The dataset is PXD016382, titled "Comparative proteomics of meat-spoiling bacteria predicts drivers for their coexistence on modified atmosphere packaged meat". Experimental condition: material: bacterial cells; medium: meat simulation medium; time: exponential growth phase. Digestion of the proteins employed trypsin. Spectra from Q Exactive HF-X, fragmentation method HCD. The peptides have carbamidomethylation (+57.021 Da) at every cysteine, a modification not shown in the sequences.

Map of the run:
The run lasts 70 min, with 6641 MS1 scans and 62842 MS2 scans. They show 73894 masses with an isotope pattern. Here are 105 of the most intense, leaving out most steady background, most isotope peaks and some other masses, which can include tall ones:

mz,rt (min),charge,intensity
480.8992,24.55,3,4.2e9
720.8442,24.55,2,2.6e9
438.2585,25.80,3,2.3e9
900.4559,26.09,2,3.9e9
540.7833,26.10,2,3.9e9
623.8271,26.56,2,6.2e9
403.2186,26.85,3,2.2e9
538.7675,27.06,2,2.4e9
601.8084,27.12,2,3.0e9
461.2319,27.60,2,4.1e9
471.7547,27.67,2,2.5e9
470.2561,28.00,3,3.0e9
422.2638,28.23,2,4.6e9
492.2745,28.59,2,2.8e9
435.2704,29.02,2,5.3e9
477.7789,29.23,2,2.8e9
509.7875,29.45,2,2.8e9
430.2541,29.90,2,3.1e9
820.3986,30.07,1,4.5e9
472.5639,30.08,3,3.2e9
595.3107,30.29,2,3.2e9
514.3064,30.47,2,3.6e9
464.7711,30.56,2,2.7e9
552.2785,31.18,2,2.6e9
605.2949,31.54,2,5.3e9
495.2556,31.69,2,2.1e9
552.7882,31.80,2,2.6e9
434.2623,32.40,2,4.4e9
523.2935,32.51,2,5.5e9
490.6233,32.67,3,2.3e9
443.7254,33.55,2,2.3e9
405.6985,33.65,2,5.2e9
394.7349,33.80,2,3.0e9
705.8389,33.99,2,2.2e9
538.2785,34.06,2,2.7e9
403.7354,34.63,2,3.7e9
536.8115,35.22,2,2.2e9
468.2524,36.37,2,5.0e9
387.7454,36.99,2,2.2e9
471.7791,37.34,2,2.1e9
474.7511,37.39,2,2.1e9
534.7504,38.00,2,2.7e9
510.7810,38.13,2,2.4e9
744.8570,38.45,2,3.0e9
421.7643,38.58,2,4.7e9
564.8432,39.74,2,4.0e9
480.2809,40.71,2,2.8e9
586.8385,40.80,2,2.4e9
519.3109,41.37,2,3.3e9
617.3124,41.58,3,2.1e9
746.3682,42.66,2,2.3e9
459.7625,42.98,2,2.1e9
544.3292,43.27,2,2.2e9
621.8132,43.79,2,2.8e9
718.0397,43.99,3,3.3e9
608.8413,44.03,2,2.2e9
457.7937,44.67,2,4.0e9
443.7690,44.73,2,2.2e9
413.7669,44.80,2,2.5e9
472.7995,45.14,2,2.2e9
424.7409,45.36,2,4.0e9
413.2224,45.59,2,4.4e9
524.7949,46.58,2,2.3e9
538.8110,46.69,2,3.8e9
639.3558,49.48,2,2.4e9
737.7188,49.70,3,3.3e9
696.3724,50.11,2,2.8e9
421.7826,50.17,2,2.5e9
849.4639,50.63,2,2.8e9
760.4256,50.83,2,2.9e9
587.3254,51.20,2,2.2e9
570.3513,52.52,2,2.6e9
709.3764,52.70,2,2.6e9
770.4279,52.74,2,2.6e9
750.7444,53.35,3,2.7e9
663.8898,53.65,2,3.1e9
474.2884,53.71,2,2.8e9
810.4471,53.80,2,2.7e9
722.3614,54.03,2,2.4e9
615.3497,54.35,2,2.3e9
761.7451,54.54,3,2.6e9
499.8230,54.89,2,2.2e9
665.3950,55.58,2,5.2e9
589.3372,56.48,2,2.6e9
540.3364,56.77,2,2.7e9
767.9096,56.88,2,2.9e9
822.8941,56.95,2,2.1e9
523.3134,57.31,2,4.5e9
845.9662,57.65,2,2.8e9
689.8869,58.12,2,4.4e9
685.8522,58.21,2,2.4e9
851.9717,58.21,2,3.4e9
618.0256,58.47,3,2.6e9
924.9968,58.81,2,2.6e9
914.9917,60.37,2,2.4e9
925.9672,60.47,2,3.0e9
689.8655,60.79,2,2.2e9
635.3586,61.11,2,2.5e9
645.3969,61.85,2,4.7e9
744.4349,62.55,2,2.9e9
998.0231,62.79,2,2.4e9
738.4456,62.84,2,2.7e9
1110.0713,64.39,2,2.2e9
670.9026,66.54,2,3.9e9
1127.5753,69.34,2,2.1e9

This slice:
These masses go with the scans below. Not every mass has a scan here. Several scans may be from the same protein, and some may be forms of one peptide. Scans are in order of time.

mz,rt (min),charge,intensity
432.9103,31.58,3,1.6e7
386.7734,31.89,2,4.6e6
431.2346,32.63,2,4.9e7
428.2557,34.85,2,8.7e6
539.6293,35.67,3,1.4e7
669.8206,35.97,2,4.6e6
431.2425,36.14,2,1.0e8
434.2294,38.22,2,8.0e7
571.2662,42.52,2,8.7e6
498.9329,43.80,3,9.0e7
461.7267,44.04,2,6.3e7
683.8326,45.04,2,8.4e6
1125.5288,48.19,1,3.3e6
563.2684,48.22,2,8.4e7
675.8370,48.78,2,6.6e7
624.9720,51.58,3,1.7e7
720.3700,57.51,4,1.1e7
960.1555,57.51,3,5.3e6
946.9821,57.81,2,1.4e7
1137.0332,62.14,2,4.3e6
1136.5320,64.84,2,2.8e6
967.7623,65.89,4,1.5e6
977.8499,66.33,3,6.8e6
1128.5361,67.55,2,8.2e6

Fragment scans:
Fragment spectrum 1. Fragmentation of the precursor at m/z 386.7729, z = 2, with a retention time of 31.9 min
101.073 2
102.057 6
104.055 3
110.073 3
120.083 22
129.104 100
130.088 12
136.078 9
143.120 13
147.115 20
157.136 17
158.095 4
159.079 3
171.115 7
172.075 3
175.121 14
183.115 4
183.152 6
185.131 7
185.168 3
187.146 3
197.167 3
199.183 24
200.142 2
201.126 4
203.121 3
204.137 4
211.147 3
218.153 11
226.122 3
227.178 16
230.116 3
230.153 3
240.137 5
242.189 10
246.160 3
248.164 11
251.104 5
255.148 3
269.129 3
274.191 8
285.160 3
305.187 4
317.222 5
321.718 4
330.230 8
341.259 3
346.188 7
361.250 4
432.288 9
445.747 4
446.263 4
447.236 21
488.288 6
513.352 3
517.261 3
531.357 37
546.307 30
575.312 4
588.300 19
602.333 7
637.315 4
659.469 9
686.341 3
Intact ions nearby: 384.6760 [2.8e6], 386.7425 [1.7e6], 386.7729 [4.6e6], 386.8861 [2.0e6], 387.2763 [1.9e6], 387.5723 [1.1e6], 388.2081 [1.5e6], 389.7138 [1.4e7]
Ions assigned: 147.115 y1 +K | 248.164 y2 +T | 361.250 y3 +L | 432.288 y4 +A | 531.357 y5 +V | 330.230 y6(2+) +K | 242.189 b2 +LK | 341.259 b3 +V | 129.104 y1-H2O | 130.088 y1-NH3 | 230.153 y2-H2O | 321.718 y6-NH3(2+)
Candidate sequences:
  LKVALTK	0.99
From: cysteine-S-conjugate beta-lyase (RAK27_00025, A0AAW9JKG3)

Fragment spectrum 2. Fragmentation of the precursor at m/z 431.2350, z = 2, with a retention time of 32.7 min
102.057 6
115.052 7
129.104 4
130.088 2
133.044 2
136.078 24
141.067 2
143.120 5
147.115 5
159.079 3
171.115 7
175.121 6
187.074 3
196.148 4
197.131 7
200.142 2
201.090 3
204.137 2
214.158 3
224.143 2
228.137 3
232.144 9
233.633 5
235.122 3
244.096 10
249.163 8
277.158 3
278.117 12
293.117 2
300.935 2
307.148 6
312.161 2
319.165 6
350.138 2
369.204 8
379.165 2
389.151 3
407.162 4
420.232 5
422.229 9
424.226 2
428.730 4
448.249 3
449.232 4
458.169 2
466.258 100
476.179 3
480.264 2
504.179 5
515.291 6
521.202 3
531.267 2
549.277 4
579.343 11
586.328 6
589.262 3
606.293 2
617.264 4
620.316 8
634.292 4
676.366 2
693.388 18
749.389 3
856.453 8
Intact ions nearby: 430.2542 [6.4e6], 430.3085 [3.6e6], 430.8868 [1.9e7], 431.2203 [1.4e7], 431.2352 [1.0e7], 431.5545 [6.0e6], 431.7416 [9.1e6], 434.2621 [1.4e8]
Ions assigned: 147.115 y1 +K | 307.148 y2 +C | 420.232 y3 +L | 549.277 y4 +E | 620.316 y5 +A | 129.104 y1-H2O | 130.088 y1-NH3 | 531.267 y4-H2O | 224.143 b2-H2O | 424.226 b4-H2O | 214.158 a2 | 422.229 parent-H2O(2+) | 102.057 Imm-E | 133.044 Imm-C(cam)
Candidate sequences:
  QLAELCK	0.90
From: cysteine-S-conjugate beta-lyase (RAK27_00025, A0AAW9JKG3)

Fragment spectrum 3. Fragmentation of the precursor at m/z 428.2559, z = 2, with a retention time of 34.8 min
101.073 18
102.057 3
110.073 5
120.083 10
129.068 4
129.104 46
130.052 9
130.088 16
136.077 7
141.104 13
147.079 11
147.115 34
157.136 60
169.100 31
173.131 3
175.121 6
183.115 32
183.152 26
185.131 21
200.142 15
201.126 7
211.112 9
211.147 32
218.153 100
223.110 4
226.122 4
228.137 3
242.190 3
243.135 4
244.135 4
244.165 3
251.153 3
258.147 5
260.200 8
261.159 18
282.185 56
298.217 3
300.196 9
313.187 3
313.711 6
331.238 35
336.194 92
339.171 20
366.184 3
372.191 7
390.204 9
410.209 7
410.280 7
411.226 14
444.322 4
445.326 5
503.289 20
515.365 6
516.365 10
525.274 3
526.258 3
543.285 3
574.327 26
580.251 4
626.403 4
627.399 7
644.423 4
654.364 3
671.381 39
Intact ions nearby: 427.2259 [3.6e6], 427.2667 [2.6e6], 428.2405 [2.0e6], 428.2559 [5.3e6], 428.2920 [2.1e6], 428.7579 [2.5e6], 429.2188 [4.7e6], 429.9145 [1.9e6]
Ions assigned: 147.115 y1 +K | 261.159 y2 +N | 390.204 y3 +E | 503.289 y4 +I | 574.327 y5 +A | 671.381 y6 +P | 336.194 y6(2+) | 185.131 b2 +AL | 282.185 b3 +P | 129.104 y1-H2O | 130.088 y1-NH3 | 244.135 y2-NH3 | 372.191 y3-H2O | 157.136 a2 | 141.104 internal PA-CO | 169.100 internal PA | 183.152 internal LP-CO | 211.147 internal LP | 243.135 internal IE | 411.226 internal PAIE | 525.274 internal PAIEN | 102.057 Imm-E
Candidate sequences:
  ALPAIENK	0.99
From: ABC transporter substrate-binding protein (RAK27_04565, A0AAW9JMV5)

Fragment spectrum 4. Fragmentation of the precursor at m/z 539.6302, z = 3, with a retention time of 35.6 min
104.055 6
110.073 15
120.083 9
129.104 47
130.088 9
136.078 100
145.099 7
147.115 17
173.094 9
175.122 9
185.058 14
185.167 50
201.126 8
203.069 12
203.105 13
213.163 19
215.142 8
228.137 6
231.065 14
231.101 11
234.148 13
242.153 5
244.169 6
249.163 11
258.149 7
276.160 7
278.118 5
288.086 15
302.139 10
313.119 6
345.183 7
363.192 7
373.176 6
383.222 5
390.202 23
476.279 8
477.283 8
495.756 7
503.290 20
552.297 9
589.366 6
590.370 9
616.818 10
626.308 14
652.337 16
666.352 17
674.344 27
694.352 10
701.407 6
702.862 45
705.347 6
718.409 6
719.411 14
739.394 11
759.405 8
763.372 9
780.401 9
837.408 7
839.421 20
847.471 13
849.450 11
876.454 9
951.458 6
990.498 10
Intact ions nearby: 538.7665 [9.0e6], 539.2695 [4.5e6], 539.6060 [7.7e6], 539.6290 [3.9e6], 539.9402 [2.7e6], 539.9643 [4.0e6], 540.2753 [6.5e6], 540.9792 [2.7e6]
Ions assigned: none made
Candidate sequences: unassigned

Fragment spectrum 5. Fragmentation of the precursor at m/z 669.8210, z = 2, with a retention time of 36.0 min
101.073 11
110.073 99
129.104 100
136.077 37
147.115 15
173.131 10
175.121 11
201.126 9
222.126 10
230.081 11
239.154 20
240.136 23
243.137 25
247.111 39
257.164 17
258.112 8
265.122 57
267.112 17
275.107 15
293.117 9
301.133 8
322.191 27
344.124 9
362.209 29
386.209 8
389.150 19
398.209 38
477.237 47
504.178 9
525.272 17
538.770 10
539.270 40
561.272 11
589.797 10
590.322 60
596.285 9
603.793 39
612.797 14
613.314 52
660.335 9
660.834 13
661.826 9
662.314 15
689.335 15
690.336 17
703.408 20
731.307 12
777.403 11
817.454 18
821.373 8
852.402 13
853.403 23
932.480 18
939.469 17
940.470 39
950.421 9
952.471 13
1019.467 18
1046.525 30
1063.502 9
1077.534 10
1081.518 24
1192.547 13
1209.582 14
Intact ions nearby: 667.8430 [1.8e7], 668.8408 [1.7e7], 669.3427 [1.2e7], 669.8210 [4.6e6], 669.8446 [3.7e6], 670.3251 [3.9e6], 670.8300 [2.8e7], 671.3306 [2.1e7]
Ions assigned: 147.115 y1 +K | 362.209 y3 +SQ | 477.237 y4 +D | 590.322 y5 +I | 703.408 y6 +I | 817.454 y7 +N | 932.480 y8 +D | 1046.525 y9 +N | 1209.582 y10 +Y | 293.117 b2 +EY | 129.104 y1-H2O | 275.107 b2-H2O | 389.150 b3-H2O | 504.178 b4-H2O | 731.307 b6-H2O | 265.122 a2 | 344.124 internal NDN | 101.073 Imm-Q | 136.077 Imm-Y
Candidate sequences:
  EYNDNIIDSQK	0.99
From: ABC transporter substrate-binding protein (RAK27_04565, A0AAW9JMV5)
Further peaks fit a co-eluting peptide: KQEVYGAYHEI (2+), giving 257.164 b2 | 386.209 b3 | 398.209 y3 | 561.272 y4 | 689.335 y6 | 852.402 y7 | 939.469 b8

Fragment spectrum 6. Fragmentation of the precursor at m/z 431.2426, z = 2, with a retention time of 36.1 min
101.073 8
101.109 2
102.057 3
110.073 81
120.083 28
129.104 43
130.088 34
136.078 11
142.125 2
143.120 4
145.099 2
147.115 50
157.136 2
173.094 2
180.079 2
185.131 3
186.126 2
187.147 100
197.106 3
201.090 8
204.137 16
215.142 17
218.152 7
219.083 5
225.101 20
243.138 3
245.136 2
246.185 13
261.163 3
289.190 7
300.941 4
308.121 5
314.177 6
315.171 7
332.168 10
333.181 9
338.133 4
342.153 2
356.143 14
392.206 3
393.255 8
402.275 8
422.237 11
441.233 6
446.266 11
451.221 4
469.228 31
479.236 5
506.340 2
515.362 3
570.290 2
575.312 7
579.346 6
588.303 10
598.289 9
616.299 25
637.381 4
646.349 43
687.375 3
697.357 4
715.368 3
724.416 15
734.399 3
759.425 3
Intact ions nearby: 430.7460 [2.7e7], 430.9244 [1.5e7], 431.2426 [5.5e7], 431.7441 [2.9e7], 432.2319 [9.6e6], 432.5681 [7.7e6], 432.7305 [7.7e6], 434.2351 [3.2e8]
Ions assigned: 147.115 y1 +K | 246.185 y2 +V | 393.255 y3 +F | 506.340 y4 +I | 637.381 y5 +M | 724.416 y6 +S | 225.101 b2 +HS | 356.143 b3 +M | 469.228 b4 +I | 616.299 b5 +F | 715.368 b6 +V | 129.104 y1-H2O | 130.088 y1-NH3 | 338.133 b3-H2O | 451.221 b4-H2O | 598.289 b5-H2O | 697.357 b6-H2O | 197.106 a2 | 441.233 a4 | 588.303 a5 | 687.375 a6 | 422.237 parent-H2O(2+) | 219.083 internal SM | 245.136 internal MI | 261.163 internal IF | 332.168 internal SMI | 392.206 internal MIF | 479.236 internal SMIF | 101.109 Imm-K | 110.073 Imm-H | 120.083 Imm-F
Candidate sequences:
  HSMIFVK	0.99
From: cysteine-S-conjugate beta-lyase (RAK27_00025, A0AAW9JKG3)

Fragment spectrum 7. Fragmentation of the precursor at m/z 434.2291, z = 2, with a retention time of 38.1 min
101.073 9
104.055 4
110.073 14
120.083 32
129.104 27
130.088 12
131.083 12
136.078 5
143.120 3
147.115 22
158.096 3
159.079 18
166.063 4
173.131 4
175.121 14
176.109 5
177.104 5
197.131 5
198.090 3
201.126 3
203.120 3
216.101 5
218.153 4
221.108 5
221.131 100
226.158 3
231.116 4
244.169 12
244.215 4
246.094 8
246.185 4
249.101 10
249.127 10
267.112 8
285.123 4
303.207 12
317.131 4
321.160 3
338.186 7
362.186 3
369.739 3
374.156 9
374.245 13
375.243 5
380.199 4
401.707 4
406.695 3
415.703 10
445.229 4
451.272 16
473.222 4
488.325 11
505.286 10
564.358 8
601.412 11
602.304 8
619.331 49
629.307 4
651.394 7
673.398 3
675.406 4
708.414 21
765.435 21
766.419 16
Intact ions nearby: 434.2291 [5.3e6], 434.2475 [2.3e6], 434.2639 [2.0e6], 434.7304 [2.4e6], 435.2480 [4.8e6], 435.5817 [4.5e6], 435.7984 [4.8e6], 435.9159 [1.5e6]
Ions assigned: 147.115 y1 +K | 246.185 y2 +V | 303.207 y3 +G | 374.245 y4 +A | 505.286 y5 +M | 619.331 y6 +N | 249.127 b2 +TF | 129.104 y1-H2O | 130.088 y1-NH3 | 602.304 y6-NH3 | 231.116 b2-H2O | 221.131 a2 | 246.094 internal NM | 317.131 internal NMA | 374.156 internal NMAG | 104.055 Imm-M | 120.083 Imm-F
Candidate sequences:
  TFNMAGVK	0.99
From: cysteine-S-conjugate beta-lyase (RAK27_00025, A0AAW9JKG3)

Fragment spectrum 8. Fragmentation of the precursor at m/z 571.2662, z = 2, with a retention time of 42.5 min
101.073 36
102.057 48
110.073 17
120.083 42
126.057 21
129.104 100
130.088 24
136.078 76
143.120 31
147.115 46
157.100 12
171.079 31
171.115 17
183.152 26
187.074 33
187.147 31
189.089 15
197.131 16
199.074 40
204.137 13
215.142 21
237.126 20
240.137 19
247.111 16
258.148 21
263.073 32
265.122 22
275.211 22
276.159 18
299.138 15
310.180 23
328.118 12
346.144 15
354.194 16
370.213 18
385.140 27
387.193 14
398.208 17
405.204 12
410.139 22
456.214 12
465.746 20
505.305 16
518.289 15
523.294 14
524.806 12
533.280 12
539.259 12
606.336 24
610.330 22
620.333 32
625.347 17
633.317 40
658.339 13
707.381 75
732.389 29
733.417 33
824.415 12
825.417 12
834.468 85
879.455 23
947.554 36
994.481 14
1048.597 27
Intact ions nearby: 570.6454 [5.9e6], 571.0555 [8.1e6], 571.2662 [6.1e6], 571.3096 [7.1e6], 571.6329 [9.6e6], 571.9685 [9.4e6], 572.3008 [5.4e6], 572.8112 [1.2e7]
Ions assigned: 147.115 y1 +K | 276.159 y2 +E | 405.204 y3 +E | 518.289 y4 +I | 633.317 y5 +D | 732.389 y6 +V | 879.455 y7 +F | 994.481 y8 +D | 263.073 b2 +M(ox)D | 410.139 b3 +F | 129.104 y1-H2O | 130.088 y1-NH3 | 258.148 y2-H2O | 387.193 y3-H2O | 199.074 b2-CH4SO | 346.144 b3-CH4SO | 102.057 Imm-E | 120.083 Imm-F
Candidate sequences:
  M(ox)DFVDIEEK	0.99
From: cysteine-S-conjugate beta-lyase (RAK27_00025, A0AAW9JKG3)
Further peaks fit a co-eluting peptide: ESEGVYTITLDTEKK (3+), giving 275.211 y2 | 505.305 y4 | 620.333 y5 | 733.417 y6 | 834.468 y7 | 947.554 y8 | 1048.597 y9

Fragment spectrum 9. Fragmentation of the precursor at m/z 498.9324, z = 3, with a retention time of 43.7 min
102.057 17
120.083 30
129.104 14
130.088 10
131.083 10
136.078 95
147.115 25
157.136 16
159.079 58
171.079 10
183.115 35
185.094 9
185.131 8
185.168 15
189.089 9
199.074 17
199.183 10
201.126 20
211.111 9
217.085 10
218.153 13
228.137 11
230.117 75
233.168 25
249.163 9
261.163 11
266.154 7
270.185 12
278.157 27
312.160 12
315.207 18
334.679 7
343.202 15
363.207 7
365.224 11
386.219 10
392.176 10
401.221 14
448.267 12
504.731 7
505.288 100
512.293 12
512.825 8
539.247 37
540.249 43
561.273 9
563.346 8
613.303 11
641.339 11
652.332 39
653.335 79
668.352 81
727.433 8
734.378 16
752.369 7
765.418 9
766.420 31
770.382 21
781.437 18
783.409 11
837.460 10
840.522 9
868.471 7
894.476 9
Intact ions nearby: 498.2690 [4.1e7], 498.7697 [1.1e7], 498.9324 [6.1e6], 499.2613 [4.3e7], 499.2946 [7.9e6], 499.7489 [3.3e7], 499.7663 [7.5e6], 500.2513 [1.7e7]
Ions assigned: 386.219 y4 | 734.378 y7 +PHN | 504.731 y9(2+) +CN | 561.273 y10(2+) +L | 261.163 b2 +LF | 233.168 a2 | 120.083 Imm-F
Candidate sequences:
  LFILCNPHNPGGR	0.90
From: cysteine-S-conjugate beta-lyase (RAK27_00025, A0AAW9JKG3)
Further peaks fit a co-eluting peptide: ESLYGGIMK (2+), giving 147.115 y1 | 217.085 b2 | 278.157 y2 | 448.267 y4 | 505.288 y5 | 668.352 y6 | 781.437 y7 | 868.471 y8

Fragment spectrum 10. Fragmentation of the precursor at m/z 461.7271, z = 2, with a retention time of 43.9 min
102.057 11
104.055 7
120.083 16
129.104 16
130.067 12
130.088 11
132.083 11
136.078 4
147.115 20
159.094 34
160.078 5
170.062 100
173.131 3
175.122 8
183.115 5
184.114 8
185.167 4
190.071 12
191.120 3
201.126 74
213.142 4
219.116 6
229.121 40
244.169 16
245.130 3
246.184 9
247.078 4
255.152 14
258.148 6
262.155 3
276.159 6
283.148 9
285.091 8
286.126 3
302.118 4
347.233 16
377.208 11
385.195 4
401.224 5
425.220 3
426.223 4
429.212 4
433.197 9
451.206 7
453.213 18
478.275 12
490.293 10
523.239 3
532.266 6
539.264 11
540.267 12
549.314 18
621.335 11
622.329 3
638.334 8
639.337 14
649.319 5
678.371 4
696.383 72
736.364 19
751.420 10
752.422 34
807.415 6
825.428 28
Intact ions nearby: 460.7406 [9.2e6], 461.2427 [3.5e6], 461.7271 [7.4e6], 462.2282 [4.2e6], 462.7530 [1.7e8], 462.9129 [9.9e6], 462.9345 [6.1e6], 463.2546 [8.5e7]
Ions assigned: 147.115 y1 +K | 276.159 y2 +E | 377.208 y3 +T | 490.293 y4 +L | 621.335 y5 +M | 736.364 y6 +D | 302.118 b2 +WD | 129.104 y1-H2O | 130.088 y1-NH3 | 258.148 y2-H2O | 453.213 parent-NH3(2+) | 102.057 Imm-E | 104.055 Imm-M | 159.094 Imm-W
Candidate sequences:
  WDMLTEK	0.99
From: cysteine-S-conjugate beta-lyase (RAK27_00025, A0AAW9JKG3)

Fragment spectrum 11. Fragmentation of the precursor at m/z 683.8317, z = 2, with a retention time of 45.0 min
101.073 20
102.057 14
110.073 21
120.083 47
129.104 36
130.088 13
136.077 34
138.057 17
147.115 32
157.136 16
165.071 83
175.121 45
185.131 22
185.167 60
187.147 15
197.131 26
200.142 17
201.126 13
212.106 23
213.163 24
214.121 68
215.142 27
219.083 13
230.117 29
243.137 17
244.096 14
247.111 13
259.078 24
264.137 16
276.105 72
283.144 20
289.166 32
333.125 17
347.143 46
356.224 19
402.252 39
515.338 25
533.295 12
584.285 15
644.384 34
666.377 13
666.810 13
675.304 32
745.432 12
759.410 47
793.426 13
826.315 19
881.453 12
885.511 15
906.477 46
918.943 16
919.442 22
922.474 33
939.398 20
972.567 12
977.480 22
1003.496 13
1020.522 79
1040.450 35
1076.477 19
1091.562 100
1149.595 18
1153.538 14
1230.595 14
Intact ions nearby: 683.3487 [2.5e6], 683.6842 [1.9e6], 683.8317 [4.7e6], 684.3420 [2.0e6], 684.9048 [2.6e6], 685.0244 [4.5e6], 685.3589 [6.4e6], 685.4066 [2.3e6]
Ions assigned: 175.121 y1 +R | 289.166 y2 +N | 402.252 y3 +I | 515.338 y4 +I | 644.384 y5 +E | 759.410 y6 +D | 906.477 y7 +F | 1020.522 y8 +N | 1091.562 y9 +A | 276.105 b2 +M(ox)Q | 347.143 b3 +A | 1003.496 y8-NH3 | 212.106 b2-CH4SO | 259.078 b2-NH3 | 283.144 b3-CH4SO | 356.224 internal EII | 101.073 Imm-Q | 102.057 Imm-E | 120.083 Imm-F
Candidate sequences:
  M(ox)QANFDEIINR	0.99
From: cysteine-S-conjugate beta-lyase (RAK27_00025, A0AAW9JKG3)

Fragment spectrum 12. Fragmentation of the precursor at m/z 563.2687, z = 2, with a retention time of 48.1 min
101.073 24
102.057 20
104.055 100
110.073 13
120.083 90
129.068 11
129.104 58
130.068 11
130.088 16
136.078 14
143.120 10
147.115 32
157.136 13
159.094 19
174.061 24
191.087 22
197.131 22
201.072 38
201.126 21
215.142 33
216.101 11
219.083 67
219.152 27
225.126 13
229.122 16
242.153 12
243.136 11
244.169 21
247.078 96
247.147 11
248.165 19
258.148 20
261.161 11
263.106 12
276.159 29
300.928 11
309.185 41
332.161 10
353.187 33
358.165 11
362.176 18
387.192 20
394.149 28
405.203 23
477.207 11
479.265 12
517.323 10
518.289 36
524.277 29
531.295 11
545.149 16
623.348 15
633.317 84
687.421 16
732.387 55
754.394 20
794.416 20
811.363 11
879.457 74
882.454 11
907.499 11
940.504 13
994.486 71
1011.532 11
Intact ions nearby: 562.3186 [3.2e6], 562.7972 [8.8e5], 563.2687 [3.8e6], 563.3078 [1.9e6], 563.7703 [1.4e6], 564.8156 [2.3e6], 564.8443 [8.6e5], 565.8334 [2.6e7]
Compared with scan 8, this peptide measures about 16.00 Da lighter. Recurring here: scan 8's y1, y2, y3, y4, y5, y6, y7 and y8. Shifted by that mass: that scan's b2 to 247.078, b3 to 394.149.
Ions assigned: 147.115 y1 +K | 276.159 y2 +E | 405.203 y3 +E | 518.289 y4 +I | 633.317 y5 +D | 732.387 y6 +V | 879.457 y7 +F | 994.486 y8 +D | 247.078 b2 +MD | 394.149 b3 +F | 129.104 y1-H2O | 130.088 y1-NH3 | 258.148 y2-H2O | 387.192 y3-H2O | 219.083 a2 | 201.126 internal DI-CO | 219.152 internal FV-CO | 229.122 internal DI | 247.147 internal FV | 263.106 internal DF | 358.165 internal DIE | 362.176 internal DFV | 477.207 internal DFVD | 102.057 Imm-E | 104.055 Imm-M | 120.083 Imm-F
Candidate sequences:
  MDFVDIEEK	0.99
From: cysteine-S-conjugate beta-lyase (RAK27_00025, A0AAW9JKG3)
Further peaks fit a co-eluting peptide: ELQMVFETK (2+), giving 243.136 b2 | 248.165 y2 | 524.277 y4 | 623.348 y5 | 754.394 y6 | 882.454 y7

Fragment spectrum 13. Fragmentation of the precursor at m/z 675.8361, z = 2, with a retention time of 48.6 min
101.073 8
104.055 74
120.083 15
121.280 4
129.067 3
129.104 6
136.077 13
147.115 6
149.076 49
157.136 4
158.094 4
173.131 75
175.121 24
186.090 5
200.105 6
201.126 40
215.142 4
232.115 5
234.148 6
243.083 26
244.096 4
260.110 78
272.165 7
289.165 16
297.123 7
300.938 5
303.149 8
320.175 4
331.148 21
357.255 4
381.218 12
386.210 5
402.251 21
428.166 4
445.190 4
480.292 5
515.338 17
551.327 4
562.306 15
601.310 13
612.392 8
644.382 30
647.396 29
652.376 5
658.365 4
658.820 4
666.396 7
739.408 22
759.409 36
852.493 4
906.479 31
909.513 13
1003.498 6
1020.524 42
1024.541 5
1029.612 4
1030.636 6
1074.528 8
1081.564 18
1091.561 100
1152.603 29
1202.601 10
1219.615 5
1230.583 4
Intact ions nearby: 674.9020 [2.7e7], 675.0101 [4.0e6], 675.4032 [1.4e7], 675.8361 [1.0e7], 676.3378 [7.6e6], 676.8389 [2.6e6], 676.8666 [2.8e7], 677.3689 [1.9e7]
Against scan 11, the neutral mass is about 15.99 Da lighter. Shared peaks include scan 11's y2, y3, y4, y5, y6, y7, y8 and y9. Shifted by that mass: scan 11's b2 to 260.110, b3 to 331.148.
Ions assigned: 175.121 y1 +R | 289.165 y2 +N | 402.251 y3 +I | 515.338 y4 +I | 644.382 y5 +E | 759.409 y6 +D | 906.479 y7 +F | 1020.524 y8 +N | 1091.561 y9 +A | 1219.615 y10 +Q | 260.110 b2 +MQ | 331.148 b3 +A | 445.190 b4 +N | 158.094 y1-NH3 | 1003.498 y8-NH3 | 1074.528 y9-NH3 | 1202.601 y10-NH3 | 601.310 y10-H2O(2+) | 243.083 b2-NH3 | 428.166 b4-NH3 | 232.115 a2 | 303.149 a3 | 186.090 internal AN | 200.105 internal QA | 101.073 Imm-Q | 104.055 Imm-M | 120.083 Imm-F
Candidate sequences:
  MQANFDEIINR	0.99
From: cysteine-S-conjugate beta-lyase (RAK27_00025, A0AAW9JKG3)

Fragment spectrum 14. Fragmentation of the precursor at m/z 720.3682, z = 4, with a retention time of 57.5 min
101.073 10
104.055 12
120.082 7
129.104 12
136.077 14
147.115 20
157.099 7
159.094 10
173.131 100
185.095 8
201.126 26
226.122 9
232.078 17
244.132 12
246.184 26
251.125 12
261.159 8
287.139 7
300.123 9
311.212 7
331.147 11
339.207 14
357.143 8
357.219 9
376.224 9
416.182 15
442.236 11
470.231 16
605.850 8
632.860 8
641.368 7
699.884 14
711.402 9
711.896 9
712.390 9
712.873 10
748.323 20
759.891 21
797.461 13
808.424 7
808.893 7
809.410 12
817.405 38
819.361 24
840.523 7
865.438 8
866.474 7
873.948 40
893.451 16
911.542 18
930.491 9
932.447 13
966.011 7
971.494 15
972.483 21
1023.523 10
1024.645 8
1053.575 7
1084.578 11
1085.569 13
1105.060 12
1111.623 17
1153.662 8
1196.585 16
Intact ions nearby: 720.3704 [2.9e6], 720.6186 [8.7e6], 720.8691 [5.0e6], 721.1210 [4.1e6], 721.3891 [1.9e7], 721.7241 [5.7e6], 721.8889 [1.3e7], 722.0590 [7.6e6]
Ions assigned: 147.115 y1 +K | 261.159 y2 +N | 759.891 y12(2+) | 817.405 y13(2+) +D | 873.948 y14(2+) +I | 930.491 y15(2+) +I | 966.011 y16(2+) +A | 1023.523 y17(2+) +D | 1105.060 y18(2+) +Y | 893.451 y23(3+) | 201.126 b2 +SI | 129.104 y1-H2O | 244.132 y2-NH3 | 357.219 y3-NH3 | 808.893 y13-NH3(2+) | 865.438 y14-NH3(2+) | 173.131 a2 | 157.099 internal PS-CO | 185.095 internal PS | 300.123 internal PSD | 357.143 internal PSDG | 470.231 internal PSDGL | 101.073 Imm-Q | 136.077 Imm-Y | 159.094 Imm-W
Candidate sequences:
  SIPSDGLYDAIIDWQSNHHQLNLNK	0.90
From: cysteine-S-conjugate beta-lyase (RAK27_00025, A0AAW9JKG3)

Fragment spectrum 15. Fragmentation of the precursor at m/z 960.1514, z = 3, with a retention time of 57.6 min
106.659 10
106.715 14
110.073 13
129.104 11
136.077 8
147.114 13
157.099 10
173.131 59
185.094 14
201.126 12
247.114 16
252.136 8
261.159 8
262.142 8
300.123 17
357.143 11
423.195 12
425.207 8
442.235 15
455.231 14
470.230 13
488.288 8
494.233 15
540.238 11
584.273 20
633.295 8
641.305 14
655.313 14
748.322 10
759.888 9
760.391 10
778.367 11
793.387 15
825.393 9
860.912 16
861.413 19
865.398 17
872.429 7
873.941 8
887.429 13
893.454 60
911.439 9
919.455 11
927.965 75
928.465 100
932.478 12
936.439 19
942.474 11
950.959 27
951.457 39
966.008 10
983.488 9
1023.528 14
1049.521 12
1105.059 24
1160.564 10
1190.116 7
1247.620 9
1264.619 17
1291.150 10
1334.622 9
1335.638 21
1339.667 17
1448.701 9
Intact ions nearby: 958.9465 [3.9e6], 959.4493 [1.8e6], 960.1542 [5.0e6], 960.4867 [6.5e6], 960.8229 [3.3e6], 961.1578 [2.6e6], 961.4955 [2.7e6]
Same neutral mass as scan 14, in a different charge state and at about the same time. Recurring here: that scan's b2, y1, y2, y12(2+), y14(2+), y16(2+), y17(2+) and y18(2+).
Ions assigned: 147.114 y1 +K | 261.159 y2 +N | 488.288 y4 +NL | 759.888 y12(2+) | 873.941 y14(2+) +ID | 966.008 y16(2+) +AI | 1023.528 y17(2+) +D | 1105.059 y18(2+) +Y | 1190.116 y20(2+) +GL | 1247.620 y21(2+) +D | 1291.150 y22(2+) +S | 1339.667 y23(2+) +P | 201.126 b2 +SI | 129.104 y1-H2O | 173.131 a2 | 300.123 internal PSD | 357.143 internal PSDG | 470.230 internal PSDGL | 633.295 internal PSDGLY | 110.073 Imm-H | 136.077 Imm-Y | 760.391 y12(2+) isotope
Candidate sequences:
  SIPSDGLYDAIIDWQSNHHQLNLNK	0.99
From: cysteine-S-conjugate beta-lyase (RAK27_00025, A0AAW9JKG3)

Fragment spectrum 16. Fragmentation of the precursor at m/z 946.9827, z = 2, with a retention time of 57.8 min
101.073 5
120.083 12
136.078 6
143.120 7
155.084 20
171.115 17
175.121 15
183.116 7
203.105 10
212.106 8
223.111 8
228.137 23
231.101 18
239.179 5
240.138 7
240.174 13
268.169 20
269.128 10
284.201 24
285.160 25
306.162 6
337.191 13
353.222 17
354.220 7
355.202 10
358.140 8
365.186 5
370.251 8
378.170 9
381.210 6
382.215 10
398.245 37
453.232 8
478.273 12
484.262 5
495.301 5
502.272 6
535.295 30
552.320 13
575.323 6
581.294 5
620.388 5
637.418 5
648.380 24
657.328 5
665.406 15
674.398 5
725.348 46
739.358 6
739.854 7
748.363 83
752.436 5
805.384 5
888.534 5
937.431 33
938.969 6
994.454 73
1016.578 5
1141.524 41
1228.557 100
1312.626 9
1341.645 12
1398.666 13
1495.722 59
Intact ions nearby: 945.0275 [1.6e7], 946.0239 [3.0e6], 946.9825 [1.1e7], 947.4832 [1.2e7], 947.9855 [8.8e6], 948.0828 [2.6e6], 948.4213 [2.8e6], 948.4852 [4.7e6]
Ions assigned: 175.121 y1 +R | 306.162 y2 +M | 453.232 y3 +F | 581.294 y4 +Q | 725.348 y6 +GS | 937.431 y8 +PN(deam) | 994.454 y9 +G | 1141.524 y10 +F | 1228.557 y11 +S | 1341.645 y12 +I | 1398.666 y13 +G | 1495.722 y14 +P | 748.363 y14(2+) | 805.384 y15(2+) +N | 171.115 b2 +LG | 284.201 b3 +L | 398.245 b4 +N | 495.301 b5 +P | 552.320 b6 +G | 665.406 b7 +I | 752.436 b8 +S | 739.358 y14-H2O(2+) | 739.854 y14-NH3(2+) | 478.273 b5-NH3 | 535.295 b6-NH3 | 648.380 b7-NH3 | 143.120 a2 | 370.251 a4 | 155.084 internal PG | 212.106 internal NP | 228.137 internal LN | 268.169 internal PGI | 269.128 internal NPG | 285.160 internal GLN | 355.202 internal PGIS | 382.215 internal GLNP | 502.272 internal PGISF | 101.073 Imm-Q | 120.083 Imm-F
Candidate sequences:
  LGLNPGISFGPN(deam)GSQFMR	0.99
From: cysteine-S-conjugate beta-lyase (RAK27_00025, A0AAW9JKG3)

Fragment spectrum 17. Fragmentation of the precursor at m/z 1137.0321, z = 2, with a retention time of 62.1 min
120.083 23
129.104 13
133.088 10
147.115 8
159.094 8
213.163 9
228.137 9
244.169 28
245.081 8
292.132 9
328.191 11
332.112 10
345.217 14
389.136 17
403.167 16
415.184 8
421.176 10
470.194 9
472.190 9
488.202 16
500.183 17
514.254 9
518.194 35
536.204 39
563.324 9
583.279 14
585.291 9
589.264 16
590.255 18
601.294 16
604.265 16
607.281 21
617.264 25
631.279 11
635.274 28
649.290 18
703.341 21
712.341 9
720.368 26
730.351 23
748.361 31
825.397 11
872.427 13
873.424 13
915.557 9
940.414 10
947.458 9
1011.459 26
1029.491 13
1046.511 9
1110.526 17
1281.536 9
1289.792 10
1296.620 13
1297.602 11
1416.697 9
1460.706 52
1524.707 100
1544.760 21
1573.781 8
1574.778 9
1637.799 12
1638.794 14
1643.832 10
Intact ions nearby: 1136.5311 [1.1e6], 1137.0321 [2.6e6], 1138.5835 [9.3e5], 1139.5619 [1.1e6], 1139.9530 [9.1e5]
Ions assigned: 147.115 y1 +K | 244.169 y2 +P | 345.217 y3 +T | 563.324 y5 +FA | 825.397 y7 +M(ox)D | 940.414 y8 +D | 1011.459 y9 +A | 1110.526 y10 +V | 1296.620 y11 +W | 1524.707 y13 +PM | 1637.799 y14 +L | 292.132 b3 +FGS | 421.176 b4 +E | 536.204 b5 +D | 635.274 b6 +V | 748.361 b7 +L | 129.104 y1-H2O | 328.191 y3-NH3 | 947.458 y9-CH4SO | 1460.706 y13-CH4SO | 1573.781 y14-CH4SO | 403.167 b4-H2O | 518.194 b5-H2O | 617.264 b6-H2O | 730.351 b7-H2O | 607.281 a6 | 720.368 a7 | 213.163 internal VL | 245.081 internal ED | 332.112 internal SED | 389.136 internal GSED | 415.184 internal PMW | 514.254 internal PMWV | 585.291 internal PMWVA | 120.083 Imm-F | 159.094 Imm-W | 1574.778 y14-CH4SO isotope | 1638.794 y14 isotope
Candidate sequences:
  FGSEDVLPMWVADM(ox)DFATPK selected as M+1	0.99
From: cysteine-S-conjugate beta-lyase (RAK27_00025, A0AAW9JKG3)

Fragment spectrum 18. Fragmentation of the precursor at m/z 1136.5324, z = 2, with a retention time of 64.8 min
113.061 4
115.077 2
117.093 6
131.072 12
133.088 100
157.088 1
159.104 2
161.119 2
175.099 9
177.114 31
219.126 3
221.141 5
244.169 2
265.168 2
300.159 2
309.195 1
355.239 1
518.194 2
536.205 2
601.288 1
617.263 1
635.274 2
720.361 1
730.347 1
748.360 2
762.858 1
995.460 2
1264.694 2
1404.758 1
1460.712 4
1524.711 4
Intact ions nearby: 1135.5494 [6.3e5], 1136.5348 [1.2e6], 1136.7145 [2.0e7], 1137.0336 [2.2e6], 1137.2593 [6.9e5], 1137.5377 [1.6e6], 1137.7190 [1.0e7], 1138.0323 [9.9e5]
Ions assigned: 244.169 y2 +PK | 995.460 y9 | 1524.711 y13 | 762.858 y13(2+) | 536.205 b5 | 635.274 b6 +V | 748.360 b7 +L | 1460.712 y13-CH4SO | 518.194 b5-H2O | 617.263 b6-H2O | 730.347 b7-H2O | 720.361 a7
Candidate sequences:
  FGSEDVLPM(ox)WVADMDFATPK	0.85
  something unlisted	0.15
From: cysteine-S-conjugate beta-lyase (RAK27_00025, A0AAW9JKG3)

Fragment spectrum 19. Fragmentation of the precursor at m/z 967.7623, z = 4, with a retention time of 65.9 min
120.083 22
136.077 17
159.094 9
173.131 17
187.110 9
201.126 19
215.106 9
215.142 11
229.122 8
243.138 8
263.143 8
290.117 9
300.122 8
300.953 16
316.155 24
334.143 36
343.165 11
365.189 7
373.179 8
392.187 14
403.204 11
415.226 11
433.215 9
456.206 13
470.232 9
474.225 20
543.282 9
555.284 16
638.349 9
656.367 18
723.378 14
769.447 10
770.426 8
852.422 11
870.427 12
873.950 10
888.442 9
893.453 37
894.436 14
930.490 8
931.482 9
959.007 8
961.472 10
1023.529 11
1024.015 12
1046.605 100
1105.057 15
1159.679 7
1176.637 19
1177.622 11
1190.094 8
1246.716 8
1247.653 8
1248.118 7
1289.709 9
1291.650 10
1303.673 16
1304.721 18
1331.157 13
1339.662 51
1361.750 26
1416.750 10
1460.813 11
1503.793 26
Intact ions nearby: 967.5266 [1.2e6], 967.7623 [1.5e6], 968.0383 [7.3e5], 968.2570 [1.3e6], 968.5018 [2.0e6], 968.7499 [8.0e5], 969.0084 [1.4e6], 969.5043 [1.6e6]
Ions assigned: 873.950 y14(2+) | 930.490 y15(2+) +I | 1023.529 y17(2+) +DA | 1105.057 y18(2+) +Y | 1190.094 y20(2+) +GL | 1339.662 y23(2+) +PSD | 893.453 y23(3+) | 201.126 b2 +SL | 316.155 b3 +D | 415.226 b4 +V | 543.282 b5 +Q | 656.367 b6 +I | 769.447 b7 +L | 1331.157 y23-NH3(2+) | 638.349 b6-H2O | 173.131 a2 | 300.122 internal PSD | 343.165 internal DVQ | 373.179 internal SDGL | 392.187 internal LYD | 470.232 internal PSDGL | 136.077 Imm-Y | 159.094 Imm-W
Candidate sequences:
  SLDVQILGYSIPSDGLYDAIIDWQSNHHQLNLNK selected as M+1	0.90
From: cysteine-S-conjugate beta-lyase (RAK27_00025, A0AAW9JKG3)

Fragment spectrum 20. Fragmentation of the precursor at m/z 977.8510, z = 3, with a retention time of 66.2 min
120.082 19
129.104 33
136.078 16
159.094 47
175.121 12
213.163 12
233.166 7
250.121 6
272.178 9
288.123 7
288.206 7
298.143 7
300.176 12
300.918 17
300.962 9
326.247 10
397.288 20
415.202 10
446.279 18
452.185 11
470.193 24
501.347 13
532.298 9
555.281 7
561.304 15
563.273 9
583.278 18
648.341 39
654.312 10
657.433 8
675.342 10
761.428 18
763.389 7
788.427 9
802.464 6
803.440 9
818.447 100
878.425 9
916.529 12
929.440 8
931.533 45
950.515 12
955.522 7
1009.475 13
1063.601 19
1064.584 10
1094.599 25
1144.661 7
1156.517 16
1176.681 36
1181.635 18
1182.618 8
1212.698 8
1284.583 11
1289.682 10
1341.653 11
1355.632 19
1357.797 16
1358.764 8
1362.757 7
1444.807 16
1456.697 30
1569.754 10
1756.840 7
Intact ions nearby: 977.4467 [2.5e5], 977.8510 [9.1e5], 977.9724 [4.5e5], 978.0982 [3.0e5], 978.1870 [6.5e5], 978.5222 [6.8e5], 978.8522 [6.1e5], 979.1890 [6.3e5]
Ions assigned: 175.121 y1 +R | 288.206 y2 +L | 446.279 y4 +SA | 561.304 y5 +D | 648.341 y6 +S | 761.428 y7 +L | 818.447 y8 +G | 931.533 y9 +L | 1094.599 y10 +Y | 1181.635 y11 +S | 1341.653 y12 +C | 1456.697 y13 +D | 1569.754 y14 +L | 878.425 y15(2+) +W | 950.515 b8 | 1063.601 b9 +L | 532.298 b9(2+) | 1176.681 b10 +I | 1362.757 b11 +W | 233.166 a2 | 272.178 internal IW-CO | 298.143 internal PEA | 300.176 internal IW | 415.202 internal WLD | 675.342 internal PEATYL | 120.082 Imm-F | 136.078 Imm-Y | 159.094 Imm-W
Candidate sequences:
  FLKPEATYLIWLDCSYLGLSDSALR	0.99
From: cysteine-S-conjugate beta-lyase (RAK27_00025, A0AAW9JKG3)

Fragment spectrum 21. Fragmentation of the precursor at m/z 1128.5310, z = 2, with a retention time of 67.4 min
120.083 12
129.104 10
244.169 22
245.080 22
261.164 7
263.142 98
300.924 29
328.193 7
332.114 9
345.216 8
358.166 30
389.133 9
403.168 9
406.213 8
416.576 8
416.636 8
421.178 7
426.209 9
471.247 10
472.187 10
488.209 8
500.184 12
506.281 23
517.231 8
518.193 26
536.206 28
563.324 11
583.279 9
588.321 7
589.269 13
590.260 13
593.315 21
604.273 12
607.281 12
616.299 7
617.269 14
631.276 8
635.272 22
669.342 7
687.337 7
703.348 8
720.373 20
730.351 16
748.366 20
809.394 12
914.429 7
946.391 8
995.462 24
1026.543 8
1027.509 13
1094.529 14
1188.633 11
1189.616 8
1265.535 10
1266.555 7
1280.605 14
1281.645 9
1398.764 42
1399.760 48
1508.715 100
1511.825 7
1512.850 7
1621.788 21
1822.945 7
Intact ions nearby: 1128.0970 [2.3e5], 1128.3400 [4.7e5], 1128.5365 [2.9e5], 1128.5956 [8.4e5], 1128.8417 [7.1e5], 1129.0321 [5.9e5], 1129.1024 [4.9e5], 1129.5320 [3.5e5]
Relative to scan 18, this peptide measures about 16.00 Da lighter. Recurring here: scan 18's b5, b6, b7, y2 and y9. Moved by the same mass: scan 18's y13 to 1508.715.
Ions assigned: 244.169 y2 +PK | 345.216 y3 +T | 563.324 y5 +FA | 809.394 y7 +MD | 995.462 y9 +AD | 1094.529 y10 +V | 1280.605 y11 +W | 1508.715 y13 +PM | 1621.788 y14 +L | 421.178 b4 | 536.206 b5 +D | 635.272 b6 +V | 748.366 b7 +L | 129.104 y1-H2O | 328.193 y3-NH3 | 403.168 b4-H2O | 518.193 b5-H2O | 617.269 b6-H2O | 730.351 b7-H2O | 607.281 a6 | 332.114 internal SED | 389.133 internal GSED | 120.083 Imm-F
Candidate sequences:
  FGSEDVLPMWVADMDFATPK	0.90
From: cysteine-S-conjugate beta-lyase (RAK27_00025, A0AAW9JKG3)

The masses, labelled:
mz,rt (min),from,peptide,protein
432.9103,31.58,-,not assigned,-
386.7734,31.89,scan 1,LKVALTK,cysteine-S-conjugate beta-lyase (A0AAW9JKG3)
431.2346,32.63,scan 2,QLAELCK,cysteine-S-conjugate beta-lyase (A0AAW9JKG3)
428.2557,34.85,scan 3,ALPAIENK,ABC transporter substrate-binding protein (A0AAW9JMV5)
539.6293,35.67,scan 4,not assigned,-
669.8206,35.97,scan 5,EYNDNIIDSQK,ABC transporter substrate-binding protein (A0AAW9JMV5)
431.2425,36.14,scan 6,HSMIFVK,cysteine-S-conjugate beta-lyase (A0AAW9JKG3)
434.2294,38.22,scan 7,TFNMAGVK,cysteine-S-conjugate beta-lyase (A0AAW9JKG3)
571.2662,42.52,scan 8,M(ox)DFVDIEEK,cysteine-S-conjugate beta-lyase (A0AAW9JKG3)
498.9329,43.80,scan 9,LFILCNPHNPGGR,cysteine-S-conjugate beta-lyase (A0AAW9JKG3)
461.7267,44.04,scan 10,WDMLTEK,cysteine-S-conjugate beta-lyase (A0AAW9JKG3)
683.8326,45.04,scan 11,M(ox)QANFDEIINR,cysteine-S-conjugate beta-lyase (A0AAW9JKG3)
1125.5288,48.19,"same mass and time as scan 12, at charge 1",MDFVDIEEK,cysteine-S-conjugate beta-lyase (A0AAW9JKG3)
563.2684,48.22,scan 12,MDFVDIEEK,cysteine-S-conjugate beta-lyase (A0AAW9JKG3)
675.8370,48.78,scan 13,MQANFDEIINR,cysteine-S-conjugate beta-lyase (A0AAW9JKG3)
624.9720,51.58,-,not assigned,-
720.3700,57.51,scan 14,SIPSDGLYDAIIDWQSNHHQLNLNK,cysteine-S-conjugate beta-lyase (A0AAW9JKG3)
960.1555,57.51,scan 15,SIPSDGLYDAIIDWQSNHHQLNLNK,cysteine-S-conjugate beta-lyase (A0AAW9JKG3)
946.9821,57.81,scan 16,LGLNPGISFGPN(deam)GSQFMR,cysteine-S-conjugate beta-lyase (A0AAW9JKG3)
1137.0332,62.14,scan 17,FGSEDVLPMWVADM(ox)DFATPK selected as M+1,cysteine-S-conjugate beta-lyase (A0AAW9JKG3)
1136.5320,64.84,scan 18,FGSEDVLPM(ox)WVADMDFATPK,cysteine-S-conjugate beta-lyase (A0AAW9JKG3)
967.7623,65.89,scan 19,SLDVQILGYSIPSDGLYDAIIDWQSNHHQLNLNK selected as M+1,cysteine-S-conjugate beta-lyase (A0AAW9JKG3)
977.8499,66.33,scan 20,FLKPEATYLIWLDCSYLGLSDSALR,cysteine-S-conjugate beta-lyase (A0AAW9JKG3)
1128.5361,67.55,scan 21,FGSEDVLPMWVADMDFATPK,cysteine-S-conjugate beta-lyase (A0AAW9JKG3)

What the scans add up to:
- Scans 1, 2, 6, 7, 8, 9, 10, 11, 12, 13, 14, 15, 16, 17, 18, 19, 20 and 21: 13 peptides of cysteine-S-conjugate beta-lyase (RAK27_00025, A0AAW9JKG3). These scans cover residues 1-11, 19-45, 54-87, 149-157, 165-177, 186-192, 237-251, 317-341, 350-367 and 384-390 of its 390 residues.
- Scans 3 and 5: 2 peptides of ABC transporter substrate-binding protein (RAK27_04565, A0AAW9JMV5). These scans cover residues 165-175 and 268-275 of its 311 residues.